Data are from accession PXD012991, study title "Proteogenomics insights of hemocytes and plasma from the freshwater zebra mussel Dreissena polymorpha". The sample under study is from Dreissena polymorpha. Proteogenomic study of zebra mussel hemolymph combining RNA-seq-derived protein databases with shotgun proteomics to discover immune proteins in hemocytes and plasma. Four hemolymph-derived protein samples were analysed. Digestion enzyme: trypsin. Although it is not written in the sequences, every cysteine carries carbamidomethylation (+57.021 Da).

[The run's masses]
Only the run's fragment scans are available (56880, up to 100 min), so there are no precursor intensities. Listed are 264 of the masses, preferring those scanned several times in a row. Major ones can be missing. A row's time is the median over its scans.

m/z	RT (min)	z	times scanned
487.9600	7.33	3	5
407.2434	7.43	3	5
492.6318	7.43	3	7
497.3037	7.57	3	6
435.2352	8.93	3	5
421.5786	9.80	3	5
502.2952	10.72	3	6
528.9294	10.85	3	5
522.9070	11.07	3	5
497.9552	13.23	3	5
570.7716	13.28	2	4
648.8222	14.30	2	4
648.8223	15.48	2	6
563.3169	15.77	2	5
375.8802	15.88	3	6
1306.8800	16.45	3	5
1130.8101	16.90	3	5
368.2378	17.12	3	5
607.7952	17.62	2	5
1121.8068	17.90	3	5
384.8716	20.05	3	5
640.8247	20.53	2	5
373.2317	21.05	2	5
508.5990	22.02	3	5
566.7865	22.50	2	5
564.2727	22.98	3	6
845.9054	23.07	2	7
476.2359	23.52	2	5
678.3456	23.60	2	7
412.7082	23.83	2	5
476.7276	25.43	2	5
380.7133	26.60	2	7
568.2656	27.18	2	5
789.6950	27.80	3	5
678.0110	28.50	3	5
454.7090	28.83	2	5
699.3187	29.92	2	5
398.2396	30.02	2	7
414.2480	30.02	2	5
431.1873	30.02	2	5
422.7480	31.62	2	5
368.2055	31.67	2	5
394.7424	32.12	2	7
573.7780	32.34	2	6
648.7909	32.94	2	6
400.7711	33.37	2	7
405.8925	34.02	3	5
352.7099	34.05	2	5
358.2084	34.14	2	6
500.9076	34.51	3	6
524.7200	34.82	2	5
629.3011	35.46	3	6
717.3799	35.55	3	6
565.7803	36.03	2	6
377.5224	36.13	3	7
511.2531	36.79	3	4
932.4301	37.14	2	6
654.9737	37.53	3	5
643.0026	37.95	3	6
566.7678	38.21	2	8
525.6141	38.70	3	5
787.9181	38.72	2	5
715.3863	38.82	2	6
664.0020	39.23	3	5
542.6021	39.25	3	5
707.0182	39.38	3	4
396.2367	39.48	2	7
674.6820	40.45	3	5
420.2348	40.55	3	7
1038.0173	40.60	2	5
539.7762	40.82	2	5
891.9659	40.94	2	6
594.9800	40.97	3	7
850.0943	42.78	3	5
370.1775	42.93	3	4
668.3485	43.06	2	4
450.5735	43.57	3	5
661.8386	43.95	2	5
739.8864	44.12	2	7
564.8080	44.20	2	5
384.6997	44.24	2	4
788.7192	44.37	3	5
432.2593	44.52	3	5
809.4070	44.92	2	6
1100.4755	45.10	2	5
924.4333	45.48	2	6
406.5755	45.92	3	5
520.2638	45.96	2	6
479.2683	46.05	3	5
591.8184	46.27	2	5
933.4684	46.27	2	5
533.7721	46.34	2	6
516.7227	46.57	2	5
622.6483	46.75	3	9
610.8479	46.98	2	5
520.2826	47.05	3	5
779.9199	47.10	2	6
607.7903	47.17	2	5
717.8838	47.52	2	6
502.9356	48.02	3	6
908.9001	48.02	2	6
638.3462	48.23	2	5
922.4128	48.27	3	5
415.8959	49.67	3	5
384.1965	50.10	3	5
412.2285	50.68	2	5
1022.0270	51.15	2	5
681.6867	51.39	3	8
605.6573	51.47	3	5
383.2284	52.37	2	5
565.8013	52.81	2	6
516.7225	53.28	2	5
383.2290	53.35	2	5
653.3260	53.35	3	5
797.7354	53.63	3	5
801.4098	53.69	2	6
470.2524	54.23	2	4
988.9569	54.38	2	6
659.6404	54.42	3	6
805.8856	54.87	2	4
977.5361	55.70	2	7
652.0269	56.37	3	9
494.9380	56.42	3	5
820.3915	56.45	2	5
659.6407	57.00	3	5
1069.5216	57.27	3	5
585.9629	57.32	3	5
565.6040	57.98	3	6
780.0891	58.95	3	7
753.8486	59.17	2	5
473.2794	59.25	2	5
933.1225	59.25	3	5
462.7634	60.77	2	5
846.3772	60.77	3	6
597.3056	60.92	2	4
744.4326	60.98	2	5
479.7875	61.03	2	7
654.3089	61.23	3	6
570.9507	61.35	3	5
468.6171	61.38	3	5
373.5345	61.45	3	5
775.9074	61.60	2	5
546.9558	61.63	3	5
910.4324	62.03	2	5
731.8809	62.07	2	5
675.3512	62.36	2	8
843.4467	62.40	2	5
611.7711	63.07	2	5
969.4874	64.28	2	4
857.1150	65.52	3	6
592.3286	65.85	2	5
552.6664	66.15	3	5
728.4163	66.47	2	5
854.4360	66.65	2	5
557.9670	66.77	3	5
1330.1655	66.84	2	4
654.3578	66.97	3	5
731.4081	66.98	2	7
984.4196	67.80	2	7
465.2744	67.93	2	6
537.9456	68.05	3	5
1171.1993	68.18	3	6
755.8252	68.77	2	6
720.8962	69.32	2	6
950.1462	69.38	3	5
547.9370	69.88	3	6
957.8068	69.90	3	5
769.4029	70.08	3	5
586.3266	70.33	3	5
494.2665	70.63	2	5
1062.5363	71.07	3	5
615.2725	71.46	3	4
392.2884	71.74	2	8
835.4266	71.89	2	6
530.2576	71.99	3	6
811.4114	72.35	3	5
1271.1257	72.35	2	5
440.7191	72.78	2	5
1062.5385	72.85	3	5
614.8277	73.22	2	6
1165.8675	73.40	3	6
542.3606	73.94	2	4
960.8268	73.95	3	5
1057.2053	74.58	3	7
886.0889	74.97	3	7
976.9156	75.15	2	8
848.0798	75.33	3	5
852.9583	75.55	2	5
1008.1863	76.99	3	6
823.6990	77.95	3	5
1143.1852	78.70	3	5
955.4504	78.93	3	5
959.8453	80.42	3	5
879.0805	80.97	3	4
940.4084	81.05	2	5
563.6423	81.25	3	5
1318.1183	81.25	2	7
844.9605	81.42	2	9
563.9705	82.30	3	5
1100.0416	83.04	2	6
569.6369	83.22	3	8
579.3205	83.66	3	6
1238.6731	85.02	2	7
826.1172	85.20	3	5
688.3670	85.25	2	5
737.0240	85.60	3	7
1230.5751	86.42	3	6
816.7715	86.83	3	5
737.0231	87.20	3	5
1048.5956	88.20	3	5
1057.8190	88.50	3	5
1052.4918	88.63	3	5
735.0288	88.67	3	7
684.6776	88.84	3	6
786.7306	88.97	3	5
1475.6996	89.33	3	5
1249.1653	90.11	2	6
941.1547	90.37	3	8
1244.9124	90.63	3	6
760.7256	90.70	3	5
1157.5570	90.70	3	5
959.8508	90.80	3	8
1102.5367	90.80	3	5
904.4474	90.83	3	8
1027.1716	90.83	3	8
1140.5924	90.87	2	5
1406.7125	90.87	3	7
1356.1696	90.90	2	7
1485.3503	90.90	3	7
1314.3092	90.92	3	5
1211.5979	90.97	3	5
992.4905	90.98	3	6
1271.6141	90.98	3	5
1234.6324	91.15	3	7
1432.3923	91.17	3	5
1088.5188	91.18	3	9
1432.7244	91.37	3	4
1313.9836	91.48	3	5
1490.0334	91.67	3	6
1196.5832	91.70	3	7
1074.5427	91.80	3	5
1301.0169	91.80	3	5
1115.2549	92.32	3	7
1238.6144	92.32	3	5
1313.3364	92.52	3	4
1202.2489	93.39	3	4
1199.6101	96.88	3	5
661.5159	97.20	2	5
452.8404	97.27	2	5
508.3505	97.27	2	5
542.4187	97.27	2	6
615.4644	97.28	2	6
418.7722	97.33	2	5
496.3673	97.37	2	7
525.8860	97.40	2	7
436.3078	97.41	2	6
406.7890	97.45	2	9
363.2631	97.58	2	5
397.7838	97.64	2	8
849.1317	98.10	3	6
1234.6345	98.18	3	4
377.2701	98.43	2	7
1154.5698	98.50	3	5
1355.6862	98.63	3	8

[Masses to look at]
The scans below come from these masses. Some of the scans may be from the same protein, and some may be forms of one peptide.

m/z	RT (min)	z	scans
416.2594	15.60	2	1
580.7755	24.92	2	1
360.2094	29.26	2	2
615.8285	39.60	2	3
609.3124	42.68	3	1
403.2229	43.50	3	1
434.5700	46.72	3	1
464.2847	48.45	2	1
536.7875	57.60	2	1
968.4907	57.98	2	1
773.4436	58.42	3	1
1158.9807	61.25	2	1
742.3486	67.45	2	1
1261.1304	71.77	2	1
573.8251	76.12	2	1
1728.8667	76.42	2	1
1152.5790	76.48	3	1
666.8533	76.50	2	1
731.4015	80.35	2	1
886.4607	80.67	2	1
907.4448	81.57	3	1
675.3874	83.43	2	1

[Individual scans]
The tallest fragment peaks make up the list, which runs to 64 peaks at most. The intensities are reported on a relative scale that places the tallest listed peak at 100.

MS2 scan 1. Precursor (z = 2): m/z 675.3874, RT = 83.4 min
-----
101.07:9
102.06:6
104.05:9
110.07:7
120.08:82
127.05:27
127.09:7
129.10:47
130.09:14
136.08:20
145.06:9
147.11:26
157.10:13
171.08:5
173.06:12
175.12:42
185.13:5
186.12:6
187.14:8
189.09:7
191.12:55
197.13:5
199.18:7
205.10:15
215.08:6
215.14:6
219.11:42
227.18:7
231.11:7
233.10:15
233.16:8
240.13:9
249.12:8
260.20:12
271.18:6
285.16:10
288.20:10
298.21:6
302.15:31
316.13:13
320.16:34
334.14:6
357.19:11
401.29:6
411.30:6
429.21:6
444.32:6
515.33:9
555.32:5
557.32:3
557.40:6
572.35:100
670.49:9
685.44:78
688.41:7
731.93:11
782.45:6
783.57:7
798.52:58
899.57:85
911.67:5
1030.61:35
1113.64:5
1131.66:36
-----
ID: AFTMTLLGNLIR
Estimated confidence: 99%
Source protein: Beta-lactamase-related domain-containing protein (DPMN_097360, A0A9D4LB03)
Labelled peaks: 104.05 Imm-M, 120.08 Imm-F, 175.12 y1, 187.14 int(TL-CO), 191.12 a2, 197.13 int(TL-H2O), 199.18 int(LL-CO), 205.10 int(TM-CO), 215.08 int(TM-H2O), 215.14 int(TL), 219.11 b2, 227.18 int(LL), 231.11 int(FT-H2O), 233.10 int(TM), 249.12 int(FT), 271.18 y2-NH3, 285.16 int(LGN), 288.20 y2, 302.15 b3-H2O, 316.13 int(TMT-H2O), 320.16 b3, 334.14 int(TMT), 401.29 y3, 515.33 y4, 555.32 y5-NH3, 572.35 y5, 685.44 y6, 798.52 y7, 899.57 y8, 1030.61 y9, 1113.64 y10-H2O, 1131.66 y10

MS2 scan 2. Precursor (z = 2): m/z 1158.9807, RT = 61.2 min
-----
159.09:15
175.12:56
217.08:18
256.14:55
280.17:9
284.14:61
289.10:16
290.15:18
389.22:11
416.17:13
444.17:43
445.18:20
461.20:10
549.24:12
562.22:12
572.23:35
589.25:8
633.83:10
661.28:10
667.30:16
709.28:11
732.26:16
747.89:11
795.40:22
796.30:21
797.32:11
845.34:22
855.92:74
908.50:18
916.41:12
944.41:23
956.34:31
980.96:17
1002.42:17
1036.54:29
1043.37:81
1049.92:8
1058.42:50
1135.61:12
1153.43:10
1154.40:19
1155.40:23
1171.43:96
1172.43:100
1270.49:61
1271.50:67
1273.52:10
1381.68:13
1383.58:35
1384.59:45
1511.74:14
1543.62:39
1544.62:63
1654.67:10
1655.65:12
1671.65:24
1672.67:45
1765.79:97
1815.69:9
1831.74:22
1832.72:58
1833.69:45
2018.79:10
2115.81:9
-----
ID: no peptide assigned

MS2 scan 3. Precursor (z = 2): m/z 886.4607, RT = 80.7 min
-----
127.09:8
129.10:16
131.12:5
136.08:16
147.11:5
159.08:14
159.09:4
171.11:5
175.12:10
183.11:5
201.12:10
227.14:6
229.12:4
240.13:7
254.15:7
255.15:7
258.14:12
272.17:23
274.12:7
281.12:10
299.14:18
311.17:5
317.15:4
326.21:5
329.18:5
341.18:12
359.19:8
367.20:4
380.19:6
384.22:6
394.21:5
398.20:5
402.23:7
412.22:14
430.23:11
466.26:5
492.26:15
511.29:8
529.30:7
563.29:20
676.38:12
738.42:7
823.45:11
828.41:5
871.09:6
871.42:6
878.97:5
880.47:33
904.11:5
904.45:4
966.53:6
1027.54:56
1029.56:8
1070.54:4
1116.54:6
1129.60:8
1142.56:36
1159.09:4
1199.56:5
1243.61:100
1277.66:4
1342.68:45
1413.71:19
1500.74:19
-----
ID: TGLSAVTDFGFIAGYPR
Estimated confidence: 90%
Source protein: Beta-lactamase-related domain-containing protein (DPMN_097360, A0A9D4LB03)
Labelled peaks: 136.08 Imm-Y, 159.08 b2, 171.11 int(GL), 175.12 y1, 183.11 int(LS-H2O), 201.12 int(LS), 240.13 int(GLS-H2O), 254.15 b3-H2O, 255.15 y2-NH3, 258.14 int(GLS), 272.17 y2, 329.18 int(GLSA), 341.18 b4-H2O, 359.19 b4, 402.23 a5, 412.22 b5-H2O, 430.23 b5, 492.26 y4, 511.29 b6-H2O, 529.30 b6, 563.29 y5, 676.38 y6, 823.45 y7, 880.47 y8, 1027.54 y9, 1142.56 y10, 1243.61 y11, 1342.68 y12, 1413.71 y13, 1500.74 b15

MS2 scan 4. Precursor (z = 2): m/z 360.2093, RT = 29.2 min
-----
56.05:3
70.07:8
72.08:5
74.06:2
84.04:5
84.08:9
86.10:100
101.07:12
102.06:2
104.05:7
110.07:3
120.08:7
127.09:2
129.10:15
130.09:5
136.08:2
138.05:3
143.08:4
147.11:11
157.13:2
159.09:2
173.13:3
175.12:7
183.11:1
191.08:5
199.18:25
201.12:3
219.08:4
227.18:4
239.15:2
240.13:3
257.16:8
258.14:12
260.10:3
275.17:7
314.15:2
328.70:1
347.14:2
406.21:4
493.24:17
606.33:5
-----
ID: LAGMSLK
Estimated confidence: 35%
Lower-ranked matches: ISFPAGK (20%)
Source protein: ATP-dependent RNA helicase (DPMN_137100, A0A9D4G764), if the peptide is right
Labelled peaks, assuming the first: 84.08 Imm-K-NH3, 86.10 Imm-L/I, 104.05 Imm-M, 129.10 y1-H2O, 130.09 y1-NH3, 147.11 y1, 157.13 a2, 173.13 int(SL-CO), 183.11 int(SL-H2O), 191.08 int(MS-CO), 201.12 int(SL), 219.08 int(MS), 260.10 int(AGM), 347.14 int(AGMS), 606.33 y6

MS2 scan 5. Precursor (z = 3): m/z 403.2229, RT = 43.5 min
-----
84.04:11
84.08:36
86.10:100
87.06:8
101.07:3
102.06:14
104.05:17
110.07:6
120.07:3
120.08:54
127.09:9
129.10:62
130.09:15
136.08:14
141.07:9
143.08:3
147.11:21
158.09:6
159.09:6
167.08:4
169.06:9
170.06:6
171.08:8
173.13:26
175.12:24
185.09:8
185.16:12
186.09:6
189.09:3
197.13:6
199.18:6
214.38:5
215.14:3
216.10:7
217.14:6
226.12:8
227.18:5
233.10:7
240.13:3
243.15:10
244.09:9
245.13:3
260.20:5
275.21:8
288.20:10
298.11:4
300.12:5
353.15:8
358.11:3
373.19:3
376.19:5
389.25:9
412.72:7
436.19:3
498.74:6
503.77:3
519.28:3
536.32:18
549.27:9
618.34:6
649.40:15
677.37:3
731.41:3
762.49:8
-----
ID: ANEMLLFNKK
Estimated confidence: 99%
Source protein: ACB domain-containing protein (DPMN_176864, A0A9D4IK08)
Labelled peaks: 84.04 Imm-E-H2O, 84.08 Imm-K-NH3, 86.10 Imm-L/I, 87.06 Imm-N, 102.06 Imm-E, 104.05 Imm-M, 120.08 Imm-F, 129.10 y1-H2O, 130.09 y1-NH3, 147.11 y1, 158.09 a2, 169.06 b2-NH3, 186.09 b2, 199.18 int(LL-CO), 216.10 int(NE-CO), 217.14 int(ML-CO), 227.18 int(LL), 243.15 int(NK), 244.09 int(NE), 245.13 int(ML), 275.21 y2, 298.11 b3-NH3, 389.25 y3, 536.32 y4, 649.40 y5, 762.49 y6

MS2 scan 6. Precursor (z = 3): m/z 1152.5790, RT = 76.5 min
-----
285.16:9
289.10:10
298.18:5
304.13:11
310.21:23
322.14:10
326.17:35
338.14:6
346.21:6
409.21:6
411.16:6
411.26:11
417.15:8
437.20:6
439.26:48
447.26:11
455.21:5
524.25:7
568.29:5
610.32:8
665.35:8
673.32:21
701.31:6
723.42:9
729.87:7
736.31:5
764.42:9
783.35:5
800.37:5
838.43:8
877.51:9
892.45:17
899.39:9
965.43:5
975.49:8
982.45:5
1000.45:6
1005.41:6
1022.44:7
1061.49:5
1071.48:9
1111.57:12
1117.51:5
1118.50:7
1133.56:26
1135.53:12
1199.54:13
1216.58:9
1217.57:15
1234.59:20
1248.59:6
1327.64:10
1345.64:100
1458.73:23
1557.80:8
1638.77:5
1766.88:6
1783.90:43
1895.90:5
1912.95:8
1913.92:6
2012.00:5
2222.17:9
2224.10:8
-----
ID: YASICQQNGLVPIVEPEVLPDGTHDLYTAQK
Estimated confidence: 99%
Source protein: Fructose-bisphosphate aldolase (DPMN_014978, A0A9D4NAD7)
Labelled peaks: 285.16 int(NGL), 289.10 int(CQ), 304.13 b3-H2O, 310.21 int(LVP), 322.14 b3, 326.17 int(VEP), 346.21 y3, 411.16 int(DGTH), 417.15 int(CQQ), 439.26 int(PIVE), 447.26 y4, 455.21 int(VEPE), 610.32 y5, 665.35 int(PIVEPE), 673.32 y12^2+, 729.87 y13^2+, 838.43 y7, 892.45 y16^2+, 975.49 y8, 1005.41 b9-NH3, 1022.44 b9, 1111.57 y20^2+, 1117.51 b10-H2O, 1118.50 b10-NH3, 1133.56 y10, 1216.58 b11-H2O, 1217.57 b11-NH3, 1234.59 b11, 1248.59 y11, 1327.64 y12-H2O, 1345.64 y12, 1458.73 y13, 1557.80 y14, 1783.90 y16, 1895.90 y17-NH3, 1912.95 y17, 2012.00 y18

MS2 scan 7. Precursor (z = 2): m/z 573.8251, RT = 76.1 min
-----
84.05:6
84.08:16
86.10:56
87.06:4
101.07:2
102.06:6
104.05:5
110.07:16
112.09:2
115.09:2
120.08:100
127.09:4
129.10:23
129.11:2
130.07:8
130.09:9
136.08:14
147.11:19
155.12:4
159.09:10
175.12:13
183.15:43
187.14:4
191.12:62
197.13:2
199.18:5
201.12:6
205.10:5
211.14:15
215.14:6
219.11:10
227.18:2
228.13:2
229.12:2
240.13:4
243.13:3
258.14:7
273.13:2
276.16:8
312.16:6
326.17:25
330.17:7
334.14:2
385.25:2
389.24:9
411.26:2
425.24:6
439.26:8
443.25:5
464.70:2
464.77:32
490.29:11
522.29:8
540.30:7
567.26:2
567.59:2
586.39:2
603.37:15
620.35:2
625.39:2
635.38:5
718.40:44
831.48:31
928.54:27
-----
ID: AFPLDLTLEK
Estimated confidence: 99%
Source protein: Uncharacterized protein (DPMN_185310, A0A9D4DK61)
Labelled peaks: 84.05 Imm-E-H2O, 84.08 Imm-K-NH3, 86.10 Imm-L/I, 102.06 Imm-E, 120.08 Imm-F, 129.10 y1-H2O, 130.09 y1-NH3, 147.11 y1, 183.15 int(PL-CO), 187.14 int(LT-CO), 191.12 a2, 197.13 int(LT-H2O), 201.12 int(LD-CO), 211.14 int(PL), 215.14 int(LT), 219.11 b2, 229.12 int(LD), 243.13 int(LE), 258.14 y2-H2O, 276.16 y2, 312.16 int(DLT-H2O), 326.17 int(PLD), 330.17 int(DLT), 389.24 y3, 439.26 int(PLDL), 464.77 y8^2+, 490.29 y4, 540.30 int(PLDLT), 603.37 y5, 718.40 y6, 831.48 y7, 928.54 y8

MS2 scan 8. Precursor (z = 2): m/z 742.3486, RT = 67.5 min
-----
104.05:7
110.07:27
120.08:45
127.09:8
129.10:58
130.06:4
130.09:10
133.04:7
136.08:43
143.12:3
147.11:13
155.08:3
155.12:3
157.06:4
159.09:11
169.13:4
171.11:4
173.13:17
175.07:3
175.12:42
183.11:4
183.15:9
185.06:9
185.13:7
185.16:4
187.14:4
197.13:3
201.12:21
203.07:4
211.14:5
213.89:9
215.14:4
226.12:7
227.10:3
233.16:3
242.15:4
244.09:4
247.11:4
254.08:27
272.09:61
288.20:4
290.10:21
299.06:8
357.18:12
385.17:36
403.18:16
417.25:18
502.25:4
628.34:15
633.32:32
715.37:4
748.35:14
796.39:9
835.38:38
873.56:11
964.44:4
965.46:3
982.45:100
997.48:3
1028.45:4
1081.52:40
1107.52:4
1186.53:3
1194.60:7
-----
ID: DSSLVFSDTDLER
Estimated confidence: 99%
Source protein: Uncharacterized protein (DPMN_185123, A0A9D4I588)
Labelled peaks: 120.08 Imm-F, 173.13 int(SL-CO), 175.07 a2, 175.12 y1, 183.11 int(SL-H2O), 185.06 b2-H2O, 201.12 int(SL), 203.07 b2, 272.09 b3-H2O, 290.10 b3, 385.17 b4-H2O, 403.18 b4, 417.25 y3, 502.25 b5, 633.32 y5, 748.35 y6, 835.38 y7, 964.44 y8-H2O, 982.45 y8, 1081.52 y9, 1194.60 y10

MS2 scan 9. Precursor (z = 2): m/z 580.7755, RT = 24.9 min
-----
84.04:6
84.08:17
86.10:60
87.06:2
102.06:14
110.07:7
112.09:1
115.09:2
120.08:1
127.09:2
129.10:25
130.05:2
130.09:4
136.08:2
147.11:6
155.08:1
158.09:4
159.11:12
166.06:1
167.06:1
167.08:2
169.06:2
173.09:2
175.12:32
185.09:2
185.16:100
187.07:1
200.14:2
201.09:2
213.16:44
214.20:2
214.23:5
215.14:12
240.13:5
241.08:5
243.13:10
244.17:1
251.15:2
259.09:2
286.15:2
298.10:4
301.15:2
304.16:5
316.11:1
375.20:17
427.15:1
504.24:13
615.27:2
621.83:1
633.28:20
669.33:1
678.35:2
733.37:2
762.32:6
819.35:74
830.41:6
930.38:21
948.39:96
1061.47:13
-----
ID: VLEGEEEAER
Estimated confidence: 99%
Source protein: Uncharacterized protein (DPMN_185310, A0A9D4DK61)
Labelled peaks: 84.04 Imm-E-H2O, 86.10 Imm-L/I, 102.06 Imm-E, 112.09 Imm-R-NH3, 158.09 y1-NH3, 169.06 int(EG-H2O), 173.09 int(EA-CO), 175.12 y1, 185.16 a2, 187.07 int(EG), 201.09 int(EA), 213.16 b2, 215.14 int(LE-CO), 241.08 int(EE-H2O), 243.13 int(LE), 259.09 int(EE), 286.15 y2-H2O, 298.10 int(EGE-H2O), 304.16 y2, 316.11 int(EGE), 375.20 y3, 504.24 y4, 615.27 y5-H2O, 633.28 y5, 762.32 y6, 819.35 y7, 930.38 y8-H2O, 948.39 y8, 1061.47 y9

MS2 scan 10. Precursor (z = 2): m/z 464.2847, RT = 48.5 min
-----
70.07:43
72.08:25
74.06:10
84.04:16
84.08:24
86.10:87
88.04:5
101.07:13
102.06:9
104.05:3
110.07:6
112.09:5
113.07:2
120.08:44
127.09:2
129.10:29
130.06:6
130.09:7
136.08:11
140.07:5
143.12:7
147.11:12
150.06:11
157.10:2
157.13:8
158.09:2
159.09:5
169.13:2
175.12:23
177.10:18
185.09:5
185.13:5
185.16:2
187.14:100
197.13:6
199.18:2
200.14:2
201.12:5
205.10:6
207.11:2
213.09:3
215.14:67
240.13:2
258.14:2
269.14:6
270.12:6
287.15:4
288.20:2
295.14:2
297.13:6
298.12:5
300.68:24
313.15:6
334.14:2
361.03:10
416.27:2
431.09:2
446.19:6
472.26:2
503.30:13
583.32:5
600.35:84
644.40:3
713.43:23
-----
ID: TLLPSQLR
Estimated confidence: 99%
Source protein: Uncharacterized protein (DPMN_185123, A0A9D4I588)
Labelled peaks: 70.07 Imm-P, 74.06 a1, 84.04 Imm-Q-NH3, 86.10 Imm-L/I, 101.07 Imm-Q, 112.09 Imm-R-NH3, 157.10 int(PS-CO), 158.09 y1-NH3, 175.12 y1, 185.09 int(PS), 187.14 a2, 197.13 b2-H2O, 215.14 b2, 288.20 y2, 295.14 int(PSQ-H2O), 300.68 y5^2+, 313.15 int(PSQ), 416.27 y3, 503.30 y4, 583.32 y5-NH3, 600.35 y5, 713.43 y6

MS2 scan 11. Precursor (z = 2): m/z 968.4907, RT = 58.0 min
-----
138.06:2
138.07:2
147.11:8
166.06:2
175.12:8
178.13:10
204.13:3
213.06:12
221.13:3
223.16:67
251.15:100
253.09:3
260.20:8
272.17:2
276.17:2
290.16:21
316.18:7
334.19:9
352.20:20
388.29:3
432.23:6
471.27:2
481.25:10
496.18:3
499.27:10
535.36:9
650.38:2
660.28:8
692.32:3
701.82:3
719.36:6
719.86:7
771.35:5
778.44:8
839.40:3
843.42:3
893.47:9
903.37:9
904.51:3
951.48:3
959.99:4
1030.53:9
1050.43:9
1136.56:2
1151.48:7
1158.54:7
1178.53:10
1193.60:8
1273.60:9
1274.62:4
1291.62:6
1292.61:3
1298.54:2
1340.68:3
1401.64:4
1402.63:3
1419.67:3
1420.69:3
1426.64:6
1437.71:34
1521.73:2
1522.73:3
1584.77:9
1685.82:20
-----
ID: HLTFPFYHDQDFKIK
Estimated confidence: 75%
Labelled peaks: 147.11 y1, 223.16 a2, 251.15 b2, 253.09 int(HD), 260.20 y2, 276.17 int(FK), 334.19 b3-H2O, 352.20 b3, 388.29 y3, 471.27 a4, 481.25 b4-H2O, 499.27 b4, 535.36 y4, 650.38 y5, 660.28 int(PFYHD), 692.32 b11-H2O^2+, 719.36 y11^2+, 719.86 y11^2+ isotope, 778.44 y6, 843.42 y13^2+, 893.47 y7, 959.99 prec-NH3^2+, 1030.53 y8, 1158.54 b9, 1193.60 y9, 1340.68 y10, 1401.64 b11, 1420.69 y11-NH3, 1437.71 y11, 1584.77 y12, 1685.82 y13

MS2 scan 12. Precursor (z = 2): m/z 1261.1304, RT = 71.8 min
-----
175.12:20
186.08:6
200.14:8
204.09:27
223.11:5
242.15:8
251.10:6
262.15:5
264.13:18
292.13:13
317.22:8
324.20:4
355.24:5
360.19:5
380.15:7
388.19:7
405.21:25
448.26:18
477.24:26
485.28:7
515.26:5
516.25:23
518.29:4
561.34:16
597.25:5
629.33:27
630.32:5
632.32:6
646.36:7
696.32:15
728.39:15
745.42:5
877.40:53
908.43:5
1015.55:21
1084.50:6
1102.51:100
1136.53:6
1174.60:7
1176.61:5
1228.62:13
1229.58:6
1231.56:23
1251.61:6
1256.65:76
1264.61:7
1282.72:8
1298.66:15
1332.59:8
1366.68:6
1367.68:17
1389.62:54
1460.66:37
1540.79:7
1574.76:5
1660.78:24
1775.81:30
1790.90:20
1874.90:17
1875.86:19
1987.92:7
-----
ID: QYIQLVDSLAGTEPQPSTDSQSR at M+1
Estimated confidence: 90%
Source protein: ACB domain-containing protein (DPMN_176864, A0A9D4IK08)
Labelled peaks: 175.12 y1, 242.15 int(IQ), 262.15 y2, 264.13 a2, 292.13 b2, 388.19 b3-NH3, 405.21 b3, 477.24 y4, 515.26 b4-H2O, 516.25 b4-NH3, 629.33 b5-NH3, 646.36 b5, 728.39 b6-NH3, 745.42 b6, 877.40 y8, 1084.50 y10-H2O, 1102.51 y10, 1231.56 y11, 1251.61 prec-H2O^2+, 1389.62 y13, 1460.66 y14, 1660.78 y16, 1775.81 y17

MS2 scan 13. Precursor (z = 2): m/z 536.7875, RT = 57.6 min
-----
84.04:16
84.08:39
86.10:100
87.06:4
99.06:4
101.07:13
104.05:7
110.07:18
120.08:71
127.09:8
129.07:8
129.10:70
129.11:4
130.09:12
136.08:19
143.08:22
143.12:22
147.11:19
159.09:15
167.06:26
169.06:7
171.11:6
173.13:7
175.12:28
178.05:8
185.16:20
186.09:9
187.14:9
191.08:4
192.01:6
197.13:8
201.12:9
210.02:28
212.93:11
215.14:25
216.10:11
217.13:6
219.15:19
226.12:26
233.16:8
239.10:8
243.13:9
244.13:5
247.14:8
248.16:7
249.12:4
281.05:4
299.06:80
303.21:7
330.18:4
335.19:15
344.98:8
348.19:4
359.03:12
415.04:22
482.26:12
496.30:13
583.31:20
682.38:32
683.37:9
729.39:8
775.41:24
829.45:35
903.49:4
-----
ID: GSVFVTFSTK
Estimated confidence: 99%
Source protein: Uncharacterized protein (DPMN_185310, A0A9D4DK61)
Labelled peaks: 84.08 Imm-K-NH3, 120.08 Imm-F, 129.10 y1-H2O, 130.09 y1-NH3, 147.11 y1, 226.12 b3-H2O, 244.13 b3, 248.16 y2, 330.18 int(FVT-H2O), 335.19 y3, 348.19 int(FVT), 482.26 y4, 583.31 y5, 682.38 y6, 829.45 y7

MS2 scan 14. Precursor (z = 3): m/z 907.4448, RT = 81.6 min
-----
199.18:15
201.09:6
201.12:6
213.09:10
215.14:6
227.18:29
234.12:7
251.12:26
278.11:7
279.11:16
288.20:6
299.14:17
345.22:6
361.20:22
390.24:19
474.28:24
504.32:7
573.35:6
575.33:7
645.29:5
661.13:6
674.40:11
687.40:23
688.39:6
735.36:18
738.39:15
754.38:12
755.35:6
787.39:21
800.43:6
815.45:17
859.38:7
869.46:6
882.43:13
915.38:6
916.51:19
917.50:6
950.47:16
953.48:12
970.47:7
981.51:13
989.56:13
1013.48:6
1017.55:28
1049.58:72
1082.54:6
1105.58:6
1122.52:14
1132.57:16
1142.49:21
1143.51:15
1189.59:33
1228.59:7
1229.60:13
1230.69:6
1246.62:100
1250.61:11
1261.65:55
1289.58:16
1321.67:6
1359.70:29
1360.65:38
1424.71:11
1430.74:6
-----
ID: MFEPLHCLNFAIGGDTTQNVLWR at M+1
Estimated confidence: 99%
Source protein: SGNH hydrolase-type esterase domain-containing protein (DPMN_194335, A0A9D4BG94)
Labelled peaks: 251.12 a2, 279.11 b2, 361.20 y2, 474.28 y3, 573.35 y4, 645.29 b10^2+, 687.40 y5, 735.36 int(PLHCLN), 755.35 b6, 815.45 y6, 915.38 b7, 916.51 y7, 1017.55 y8, 1132.57 y9, 1142.49 b9, 1189.59 y10, 1228.59 y11-H2O, 1229.60 y11-NH3, 1246.62 y11, 1289.58 b10, 1359.70 y12, 1430.74 y13

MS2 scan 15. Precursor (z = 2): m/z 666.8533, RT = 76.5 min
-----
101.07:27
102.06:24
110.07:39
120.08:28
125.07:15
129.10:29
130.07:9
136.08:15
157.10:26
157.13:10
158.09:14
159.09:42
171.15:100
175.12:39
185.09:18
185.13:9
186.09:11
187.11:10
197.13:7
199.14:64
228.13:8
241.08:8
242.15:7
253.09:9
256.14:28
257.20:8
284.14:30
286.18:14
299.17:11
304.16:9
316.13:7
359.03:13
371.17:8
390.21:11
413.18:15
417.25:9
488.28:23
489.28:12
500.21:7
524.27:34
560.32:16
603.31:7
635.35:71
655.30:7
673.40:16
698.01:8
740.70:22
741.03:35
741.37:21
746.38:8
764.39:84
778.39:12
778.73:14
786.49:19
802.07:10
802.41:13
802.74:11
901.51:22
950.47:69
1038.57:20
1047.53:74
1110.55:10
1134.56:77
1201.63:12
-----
ID: VVSPWEFAIER
Estimated confidence: 99%
Source protein: Beta-lactamase-related domain-containing protein (DPMN_097360, A0A9D4LB03)
Labelled peaks: 102.06 Imm-E, 120.08 Imm-F, 157.10 int(SP-CO), 157.13 int(AI-CO), 158.09 y1-NH3, 159.09 Imm-W, 171.15 a2, 175.12 y1, 185.09 int(SP), 185.13 int(AI), 187.11 int(VS), 199.14 b2, 256.14 int(PW-CO), 284.14 int(PW), 286.18 b3, 304.16 y2, 316.13 int(WE), 413.18 int(PWE), 417.25 y3, 488.28 y4, 500.21 int(SPWE), 524.27 y8^2+, 635.35 y5, 746.38 y6-H2O, 764.39 y6, 950.47 y7, 1047.53 y8, 1134.56 y9

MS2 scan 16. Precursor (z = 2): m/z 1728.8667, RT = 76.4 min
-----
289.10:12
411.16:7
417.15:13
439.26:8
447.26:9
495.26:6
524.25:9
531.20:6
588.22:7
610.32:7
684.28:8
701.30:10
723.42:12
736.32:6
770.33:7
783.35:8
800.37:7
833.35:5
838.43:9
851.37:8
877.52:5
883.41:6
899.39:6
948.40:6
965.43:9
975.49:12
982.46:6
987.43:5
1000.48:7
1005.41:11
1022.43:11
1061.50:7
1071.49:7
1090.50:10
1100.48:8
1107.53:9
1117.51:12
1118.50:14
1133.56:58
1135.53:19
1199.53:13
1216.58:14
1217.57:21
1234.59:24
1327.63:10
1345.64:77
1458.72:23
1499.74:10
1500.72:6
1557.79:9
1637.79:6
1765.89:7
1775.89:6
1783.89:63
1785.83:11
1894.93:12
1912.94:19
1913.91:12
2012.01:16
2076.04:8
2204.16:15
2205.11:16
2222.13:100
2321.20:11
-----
ID: YASICQQNGLVPIVEPEVLPDGTHDLYTAQK at M+1
Estimated confidence: 99%
Source protein: Fructose-bisphosphate aldolase (DPMN_014978, A0A9D4NAD7)
Labelled peaks: 289.10 int(CQ), 411.16 int(DGTH), 417.15 int(CQQ), 439.26 int(PIVE), 447.26 y4, 531.20 int(CQQN), 610.32 y5, 833.35 b7-H2O, 838.43 y7, 851.37 b7, 948.40 b8-NH3, 975.49 y8, 1005.41 b9-NH3, 1022.43 b9, 1107.53 a10, 1117.51 b10-H2O, 1118.50 b10-NH3, 1133.56 y10, 1135.53 b10, 1216.58 b11-H2O, 1217.57 b11-NH3, 1234.59 b11, 1327.63 y12-H2O, 1345.64 y12, 1458.72 y13, 1557.79 y14, 1765.89 y16-H2O, 1783.89 y16, 1894.93 y17-H2O, 1912.94 y17, 2012.01 y18, 2205.11 y20-NH3, 2222.13 y20, 2321.20 y21

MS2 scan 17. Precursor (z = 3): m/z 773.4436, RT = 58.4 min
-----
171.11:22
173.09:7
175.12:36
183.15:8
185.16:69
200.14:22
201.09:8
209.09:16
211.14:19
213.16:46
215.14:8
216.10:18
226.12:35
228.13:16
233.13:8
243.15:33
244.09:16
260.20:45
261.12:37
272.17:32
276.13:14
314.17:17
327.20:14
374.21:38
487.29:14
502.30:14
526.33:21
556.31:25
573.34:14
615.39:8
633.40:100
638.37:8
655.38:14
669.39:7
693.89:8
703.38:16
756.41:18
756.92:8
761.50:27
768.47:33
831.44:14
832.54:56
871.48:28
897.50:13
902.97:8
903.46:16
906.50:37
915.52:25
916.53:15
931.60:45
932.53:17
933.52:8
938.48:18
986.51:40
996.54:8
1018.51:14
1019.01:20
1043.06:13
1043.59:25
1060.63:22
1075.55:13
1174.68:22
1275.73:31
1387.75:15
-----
ID: VLNKAELFQTNEVAKPYILK
Estimated confidence: 99%
Source protein: Beta-lactamase-related domain-containing protein (DPMN_097360, A0A9D4LB03)
Labelled peaks: 171.11 int(VA), 173.09 int(AE-CO), 185.16 a2, 200.14 int(KA), 201.09 int(AE), 213.16 b2, 216.10 int(TN), 228.13 int(LN), 233.13 int(PY-CO), 243.15 int(NK), 244.09 int(NE), 260.20 y2, 261.12 int(PY), 276.13 int(FQ), 314.17 int(AEL), 327.20 b3, 374.21 int(PYI), 487.29 int(PYIL), 502.30 int(KPYI), 526.33 b5, 633.40 y5, 638.37 y11^2+, 655.38 b6, 693.89 y12-NH3^2+, 761.50 y6, 768.47 b7, 832.54 y7, 915.52 b8, 931.60 y8, 932.53 y16^2+, 1043.59 b9, 1060.63 y9, 1174.68 y10, 1275.73 y11

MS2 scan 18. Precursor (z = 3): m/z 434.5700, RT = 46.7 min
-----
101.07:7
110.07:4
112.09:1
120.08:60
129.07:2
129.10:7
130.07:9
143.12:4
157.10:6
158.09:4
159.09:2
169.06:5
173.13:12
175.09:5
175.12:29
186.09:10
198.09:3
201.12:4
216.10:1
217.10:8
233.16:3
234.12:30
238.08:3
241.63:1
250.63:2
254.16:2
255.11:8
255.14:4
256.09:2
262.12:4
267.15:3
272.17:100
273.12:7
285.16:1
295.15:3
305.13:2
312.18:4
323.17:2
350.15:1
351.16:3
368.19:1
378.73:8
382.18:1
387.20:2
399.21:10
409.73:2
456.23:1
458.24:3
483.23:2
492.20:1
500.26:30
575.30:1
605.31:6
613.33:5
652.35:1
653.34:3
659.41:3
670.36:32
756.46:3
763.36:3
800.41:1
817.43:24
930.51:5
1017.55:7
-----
ID: VGQSLFGITSHR
Estimated confidence: 99%
Source protein: Uncharacterized protein (DPMN_009250, A0A9D4S0F2)
Labelled peaks: 101.07 Imm-Q, 110.07 Imm-H, 112.09 Imm-R-NH3, 120.08 Imm-F, 129.10 a2, 157.10 b2, 158.09 y1-NH3, 173.13 int(SL-CO), 175.12 y1, 186.09 int(GQ), 198.09 int(QS-H2O), 201.12 int(SL), 216.10 int(QS), 241.63 y4-H2O^2+, 250.63 y4^2+, 285.16 b3, 295.15 y2-NH3, 312.18 y2, 382.18 y3-NH3, 399.21 y3, 483.23 y4-NH3, 500.26 y4, 652.35 y6-H2O, 653.34 y6-NH3, 670.36 y6, 800.41 y7-NH3, 817.43 y7, 930.51 y8, 1017.55 y9

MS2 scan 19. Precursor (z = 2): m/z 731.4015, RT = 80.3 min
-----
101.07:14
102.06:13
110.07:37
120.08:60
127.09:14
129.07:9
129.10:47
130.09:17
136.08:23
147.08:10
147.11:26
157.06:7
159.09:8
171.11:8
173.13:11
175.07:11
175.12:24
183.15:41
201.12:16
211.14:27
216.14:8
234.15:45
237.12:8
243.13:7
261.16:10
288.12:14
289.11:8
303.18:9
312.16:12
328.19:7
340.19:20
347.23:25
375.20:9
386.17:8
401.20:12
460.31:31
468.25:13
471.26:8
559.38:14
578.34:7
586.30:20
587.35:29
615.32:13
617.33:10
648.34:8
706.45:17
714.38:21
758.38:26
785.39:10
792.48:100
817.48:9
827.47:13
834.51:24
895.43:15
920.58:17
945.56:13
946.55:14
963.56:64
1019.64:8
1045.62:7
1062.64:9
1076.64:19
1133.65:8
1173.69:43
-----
ID: SSNPLEQFVLLSK
Estimated confidence: 99%
Source protein: PCI domain-containing protein (DPMN_123545, A0A9D4GXN9)
Labelled peaks: 101.07 Imm-Q, 102.06 Imm-E, 120.08 Imm-F, 129.10 y1-H2O, 130.09 y1-NH3, 147.08 a2, 147.11 y1, 157.06 b2-H2O, 173.13 int(LS-CO), 175.07 b2, 183.15 int(PL-CO), 201.12 int(LS), 211.14 int(PL), 216.14 y2-H2O, 234.15 y2, 243.13 int(LE), 289.11 b3, 340.19 int(PLE), 347.23 y3, 375.20 int(QFV), 386.17 b4, 460.31 y4, 468.25 int(PLEQ), 559.38 y5, 578.34 y10-H2O^2+, 587.35 y10^2+, 706.45 y6, 817.48 y7-NH3, 834.51 y7, 963.56 y8, 1076.64 y9, 1173.69 y10

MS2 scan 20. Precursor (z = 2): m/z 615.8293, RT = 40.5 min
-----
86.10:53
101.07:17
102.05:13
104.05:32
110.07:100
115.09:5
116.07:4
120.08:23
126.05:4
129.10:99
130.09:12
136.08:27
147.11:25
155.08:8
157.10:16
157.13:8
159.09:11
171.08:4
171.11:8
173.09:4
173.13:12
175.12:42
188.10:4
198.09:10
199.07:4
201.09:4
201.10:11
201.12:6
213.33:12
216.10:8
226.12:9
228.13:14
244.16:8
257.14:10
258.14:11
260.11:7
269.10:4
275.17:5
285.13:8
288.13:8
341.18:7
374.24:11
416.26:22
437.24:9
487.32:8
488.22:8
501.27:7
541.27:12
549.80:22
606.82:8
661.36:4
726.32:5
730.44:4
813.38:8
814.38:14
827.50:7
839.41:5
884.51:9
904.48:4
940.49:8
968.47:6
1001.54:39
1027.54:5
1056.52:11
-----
ID: QSMGPGSVIVQK
Estimated confidence: 99%
Source protein: IF rod domain-containing protein (DPMN_148572, A0A9D4FB47)
Labelled peaks: 86.10 Imm-L/I, 101.07 a1, 104.05 Imm-M, 129.10 y1-H2O, 130.09 y1-NH3, 147.11 y1, 188.10 a2, 198.09 b2-H2O, 199.07 b2-NH3, 216.10 b2, 258.14 y2-NH3, 275.17 y2, 341.18 int(PGSV), 374.24 y3, 487.32 y4, 606.82 prec-H2O^2+, 726.32 b8-H2O, 730.44 y7, 827.50 y8, 839.41 b9-H2O, 884.51 y9

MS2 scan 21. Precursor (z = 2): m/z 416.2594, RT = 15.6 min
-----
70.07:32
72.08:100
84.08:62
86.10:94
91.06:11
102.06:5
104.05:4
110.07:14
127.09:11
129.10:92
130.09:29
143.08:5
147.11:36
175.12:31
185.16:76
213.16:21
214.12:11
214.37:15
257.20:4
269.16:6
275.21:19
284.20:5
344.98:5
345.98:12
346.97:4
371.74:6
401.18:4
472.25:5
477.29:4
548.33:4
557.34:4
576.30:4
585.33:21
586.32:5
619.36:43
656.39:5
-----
ID: VIAAAMKK
Estimated confidence: 99%
Source protein: Uncharacterized protein (DPMN_185310, A0A9D4DK61)
Labelled peaks: 72.08 Imm-V, 84.08 Imm-K-NH3, 86.10 Imm-L/I, 104.05 Imm-M, 129.10 y1-H2O, 130.09 y1-NH3, 143.08 int(AA), 147.11 y1, 185.16 a2, 213.16 b2, 214.12 int(AAA), 257.20 y2-H2O, 275.21 y2, 284.20 b3, 477.29 y4, 548.33 y5, 619.36 y6

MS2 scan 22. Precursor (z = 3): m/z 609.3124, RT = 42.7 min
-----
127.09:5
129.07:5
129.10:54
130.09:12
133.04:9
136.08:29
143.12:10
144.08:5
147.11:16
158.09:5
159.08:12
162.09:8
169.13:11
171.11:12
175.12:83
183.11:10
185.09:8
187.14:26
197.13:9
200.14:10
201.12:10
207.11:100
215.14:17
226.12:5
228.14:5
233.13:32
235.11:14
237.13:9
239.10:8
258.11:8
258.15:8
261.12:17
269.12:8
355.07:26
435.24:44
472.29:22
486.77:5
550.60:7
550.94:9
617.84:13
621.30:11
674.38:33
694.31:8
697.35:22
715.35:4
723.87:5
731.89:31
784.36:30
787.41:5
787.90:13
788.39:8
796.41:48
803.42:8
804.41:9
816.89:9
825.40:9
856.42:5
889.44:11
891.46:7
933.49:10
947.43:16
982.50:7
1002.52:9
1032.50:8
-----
ID: SFEDINQYREQIKR
Estimated confidence: 90%
Source protein: small monomeric GTPase (DPMN_009850, A0A9D4N0Y5)
Labelled peaks: 136.08 Imm-Y, 158.09 y1-NH3, 175.12 y1, 200.14 y3-NH3^2+, 207.11 a2, 235.11 b2, 617.84 y9^2+, 674.38 y10^2+, 731.89 y11^2+, 787.41 y12-H2O^2+, 787.90 y12-NH3^2+, 796.41 y12^2+

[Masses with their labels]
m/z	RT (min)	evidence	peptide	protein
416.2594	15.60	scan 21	VIAAAMKK	Uncharacterized protein (A0A9D4DK61)
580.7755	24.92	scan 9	VLEGEEEAER	Uncharacterized protein (A0A9D4DK61)
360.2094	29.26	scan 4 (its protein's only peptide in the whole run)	LAGMSLK (only a guess)	ATP-dependent RNA helicase (A0A9D4G764), if the peptide is right (rests on one peptide)
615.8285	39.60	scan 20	QSMGPGSVIVQK	IF rod domain-containing protein (A0A9D4FB47)
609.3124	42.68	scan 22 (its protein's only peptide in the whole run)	SFEDINQYREQIKR	small monomeric GTPase (A0A9D4N0Y5) (rests on one peptide)
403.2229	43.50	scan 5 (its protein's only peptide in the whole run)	ANEMLLFNKK	ACB domain-containing protein (A0A9D4IK08) (rests on one peptide)
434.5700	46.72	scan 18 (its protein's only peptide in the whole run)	VGQSLFGITSHR	Uncharacterized protein (A0A9D4S0F2) (rests on one peptide)
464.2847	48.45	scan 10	TLLPSQLR	Uncharacterized protein (A0A9D4I588)
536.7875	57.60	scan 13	GSVFVTFSTK	Uncharacterized protein (A0A9D4DK61)
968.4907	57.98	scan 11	HLTFPFYHDQDFKIK (uncertain)	-
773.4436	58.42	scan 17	VLNKAELFQTNEVAKPYILK	Beta-lactamase-related domain-containing protein (A0A9D4LB03)
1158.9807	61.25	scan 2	unknown	-
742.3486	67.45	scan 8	DSSLVFSDTDLER	Uncharacterized protein (A0A9D4I588)
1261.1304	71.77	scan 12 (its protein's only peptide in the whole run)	QYIQLVDSLAGTEPQPSTDSQSR at M+1	ACB domain-containing protein (A0A9D4IK08) (rests on one peptide)
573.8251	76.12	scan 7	AFPLDLTLEK	Uncharacterized protein (A0A9D4DK61)
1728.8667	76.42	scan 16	YASICQQNGLVPIVEPEVLPDGTHDLYTAQK at M+1	Fructose-bisphosphate aldolase (A0A9D4NAD7)
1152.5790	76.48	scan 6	YASICQQNGLVPIVEPEVLPDGTHDLYTAQK	Fructose-bisphosphate aldolase (A0A9D4NAD7)
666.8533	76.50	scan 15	VVSPWEFAIER	Beta-lactamase-related domain-containing protein (A0A9D4LB03)
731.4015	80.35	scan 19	SSNPLEQFVLLSK	PCI domain-containing protein (A0A9D4GXN9)
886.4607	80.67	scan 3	TGLSAVTDFGFIAGYPR	Beta-lactamase-related domain-containing protein (A0A9D4LB03)
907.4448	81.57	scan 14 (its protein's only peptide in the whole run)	MFEPLHCLNFAIGGDTTQNVLWR at M+1	SGNH hydrolase-type esterase domain-containing protein (A0A9D4BG94) (rests on one peptide)
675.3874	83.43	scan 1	AFTMTLLGNLIR	Beta-lactamase-related domain-containing protein (A0A9D4LB03)

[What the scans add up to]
- Scans 1, 3, 15 and 17: 4 peptides of Beta-lactamase-related domain-containing protein (DPMN_097360, A0A9D4LB03). These scans cover residues 89-100, 139-155, 220-239 and 483-493 of its 583 residues.
- Scans 5 and 12: 2 peptides of ACB domain-containing protein (DPMN_176864, A0A9D4IK08). These scans cover residues 105-127 and 290-299 of its 389 residues.
- Scans 7, 9, 13 and 21: 4 peptides of Uncharacterized protein (DPMN_185310, A0A9D4DK61). These scans cover residues 277-284, 327-336, 362-371 and 515-524 of its 604 residues.
- Scans 8 and 10: 2 peptides of Uncharacterized protein (DPMN_185123, A0A9D4I588). These scans cover residues 517-529 and 898-905 of its 1087 residues.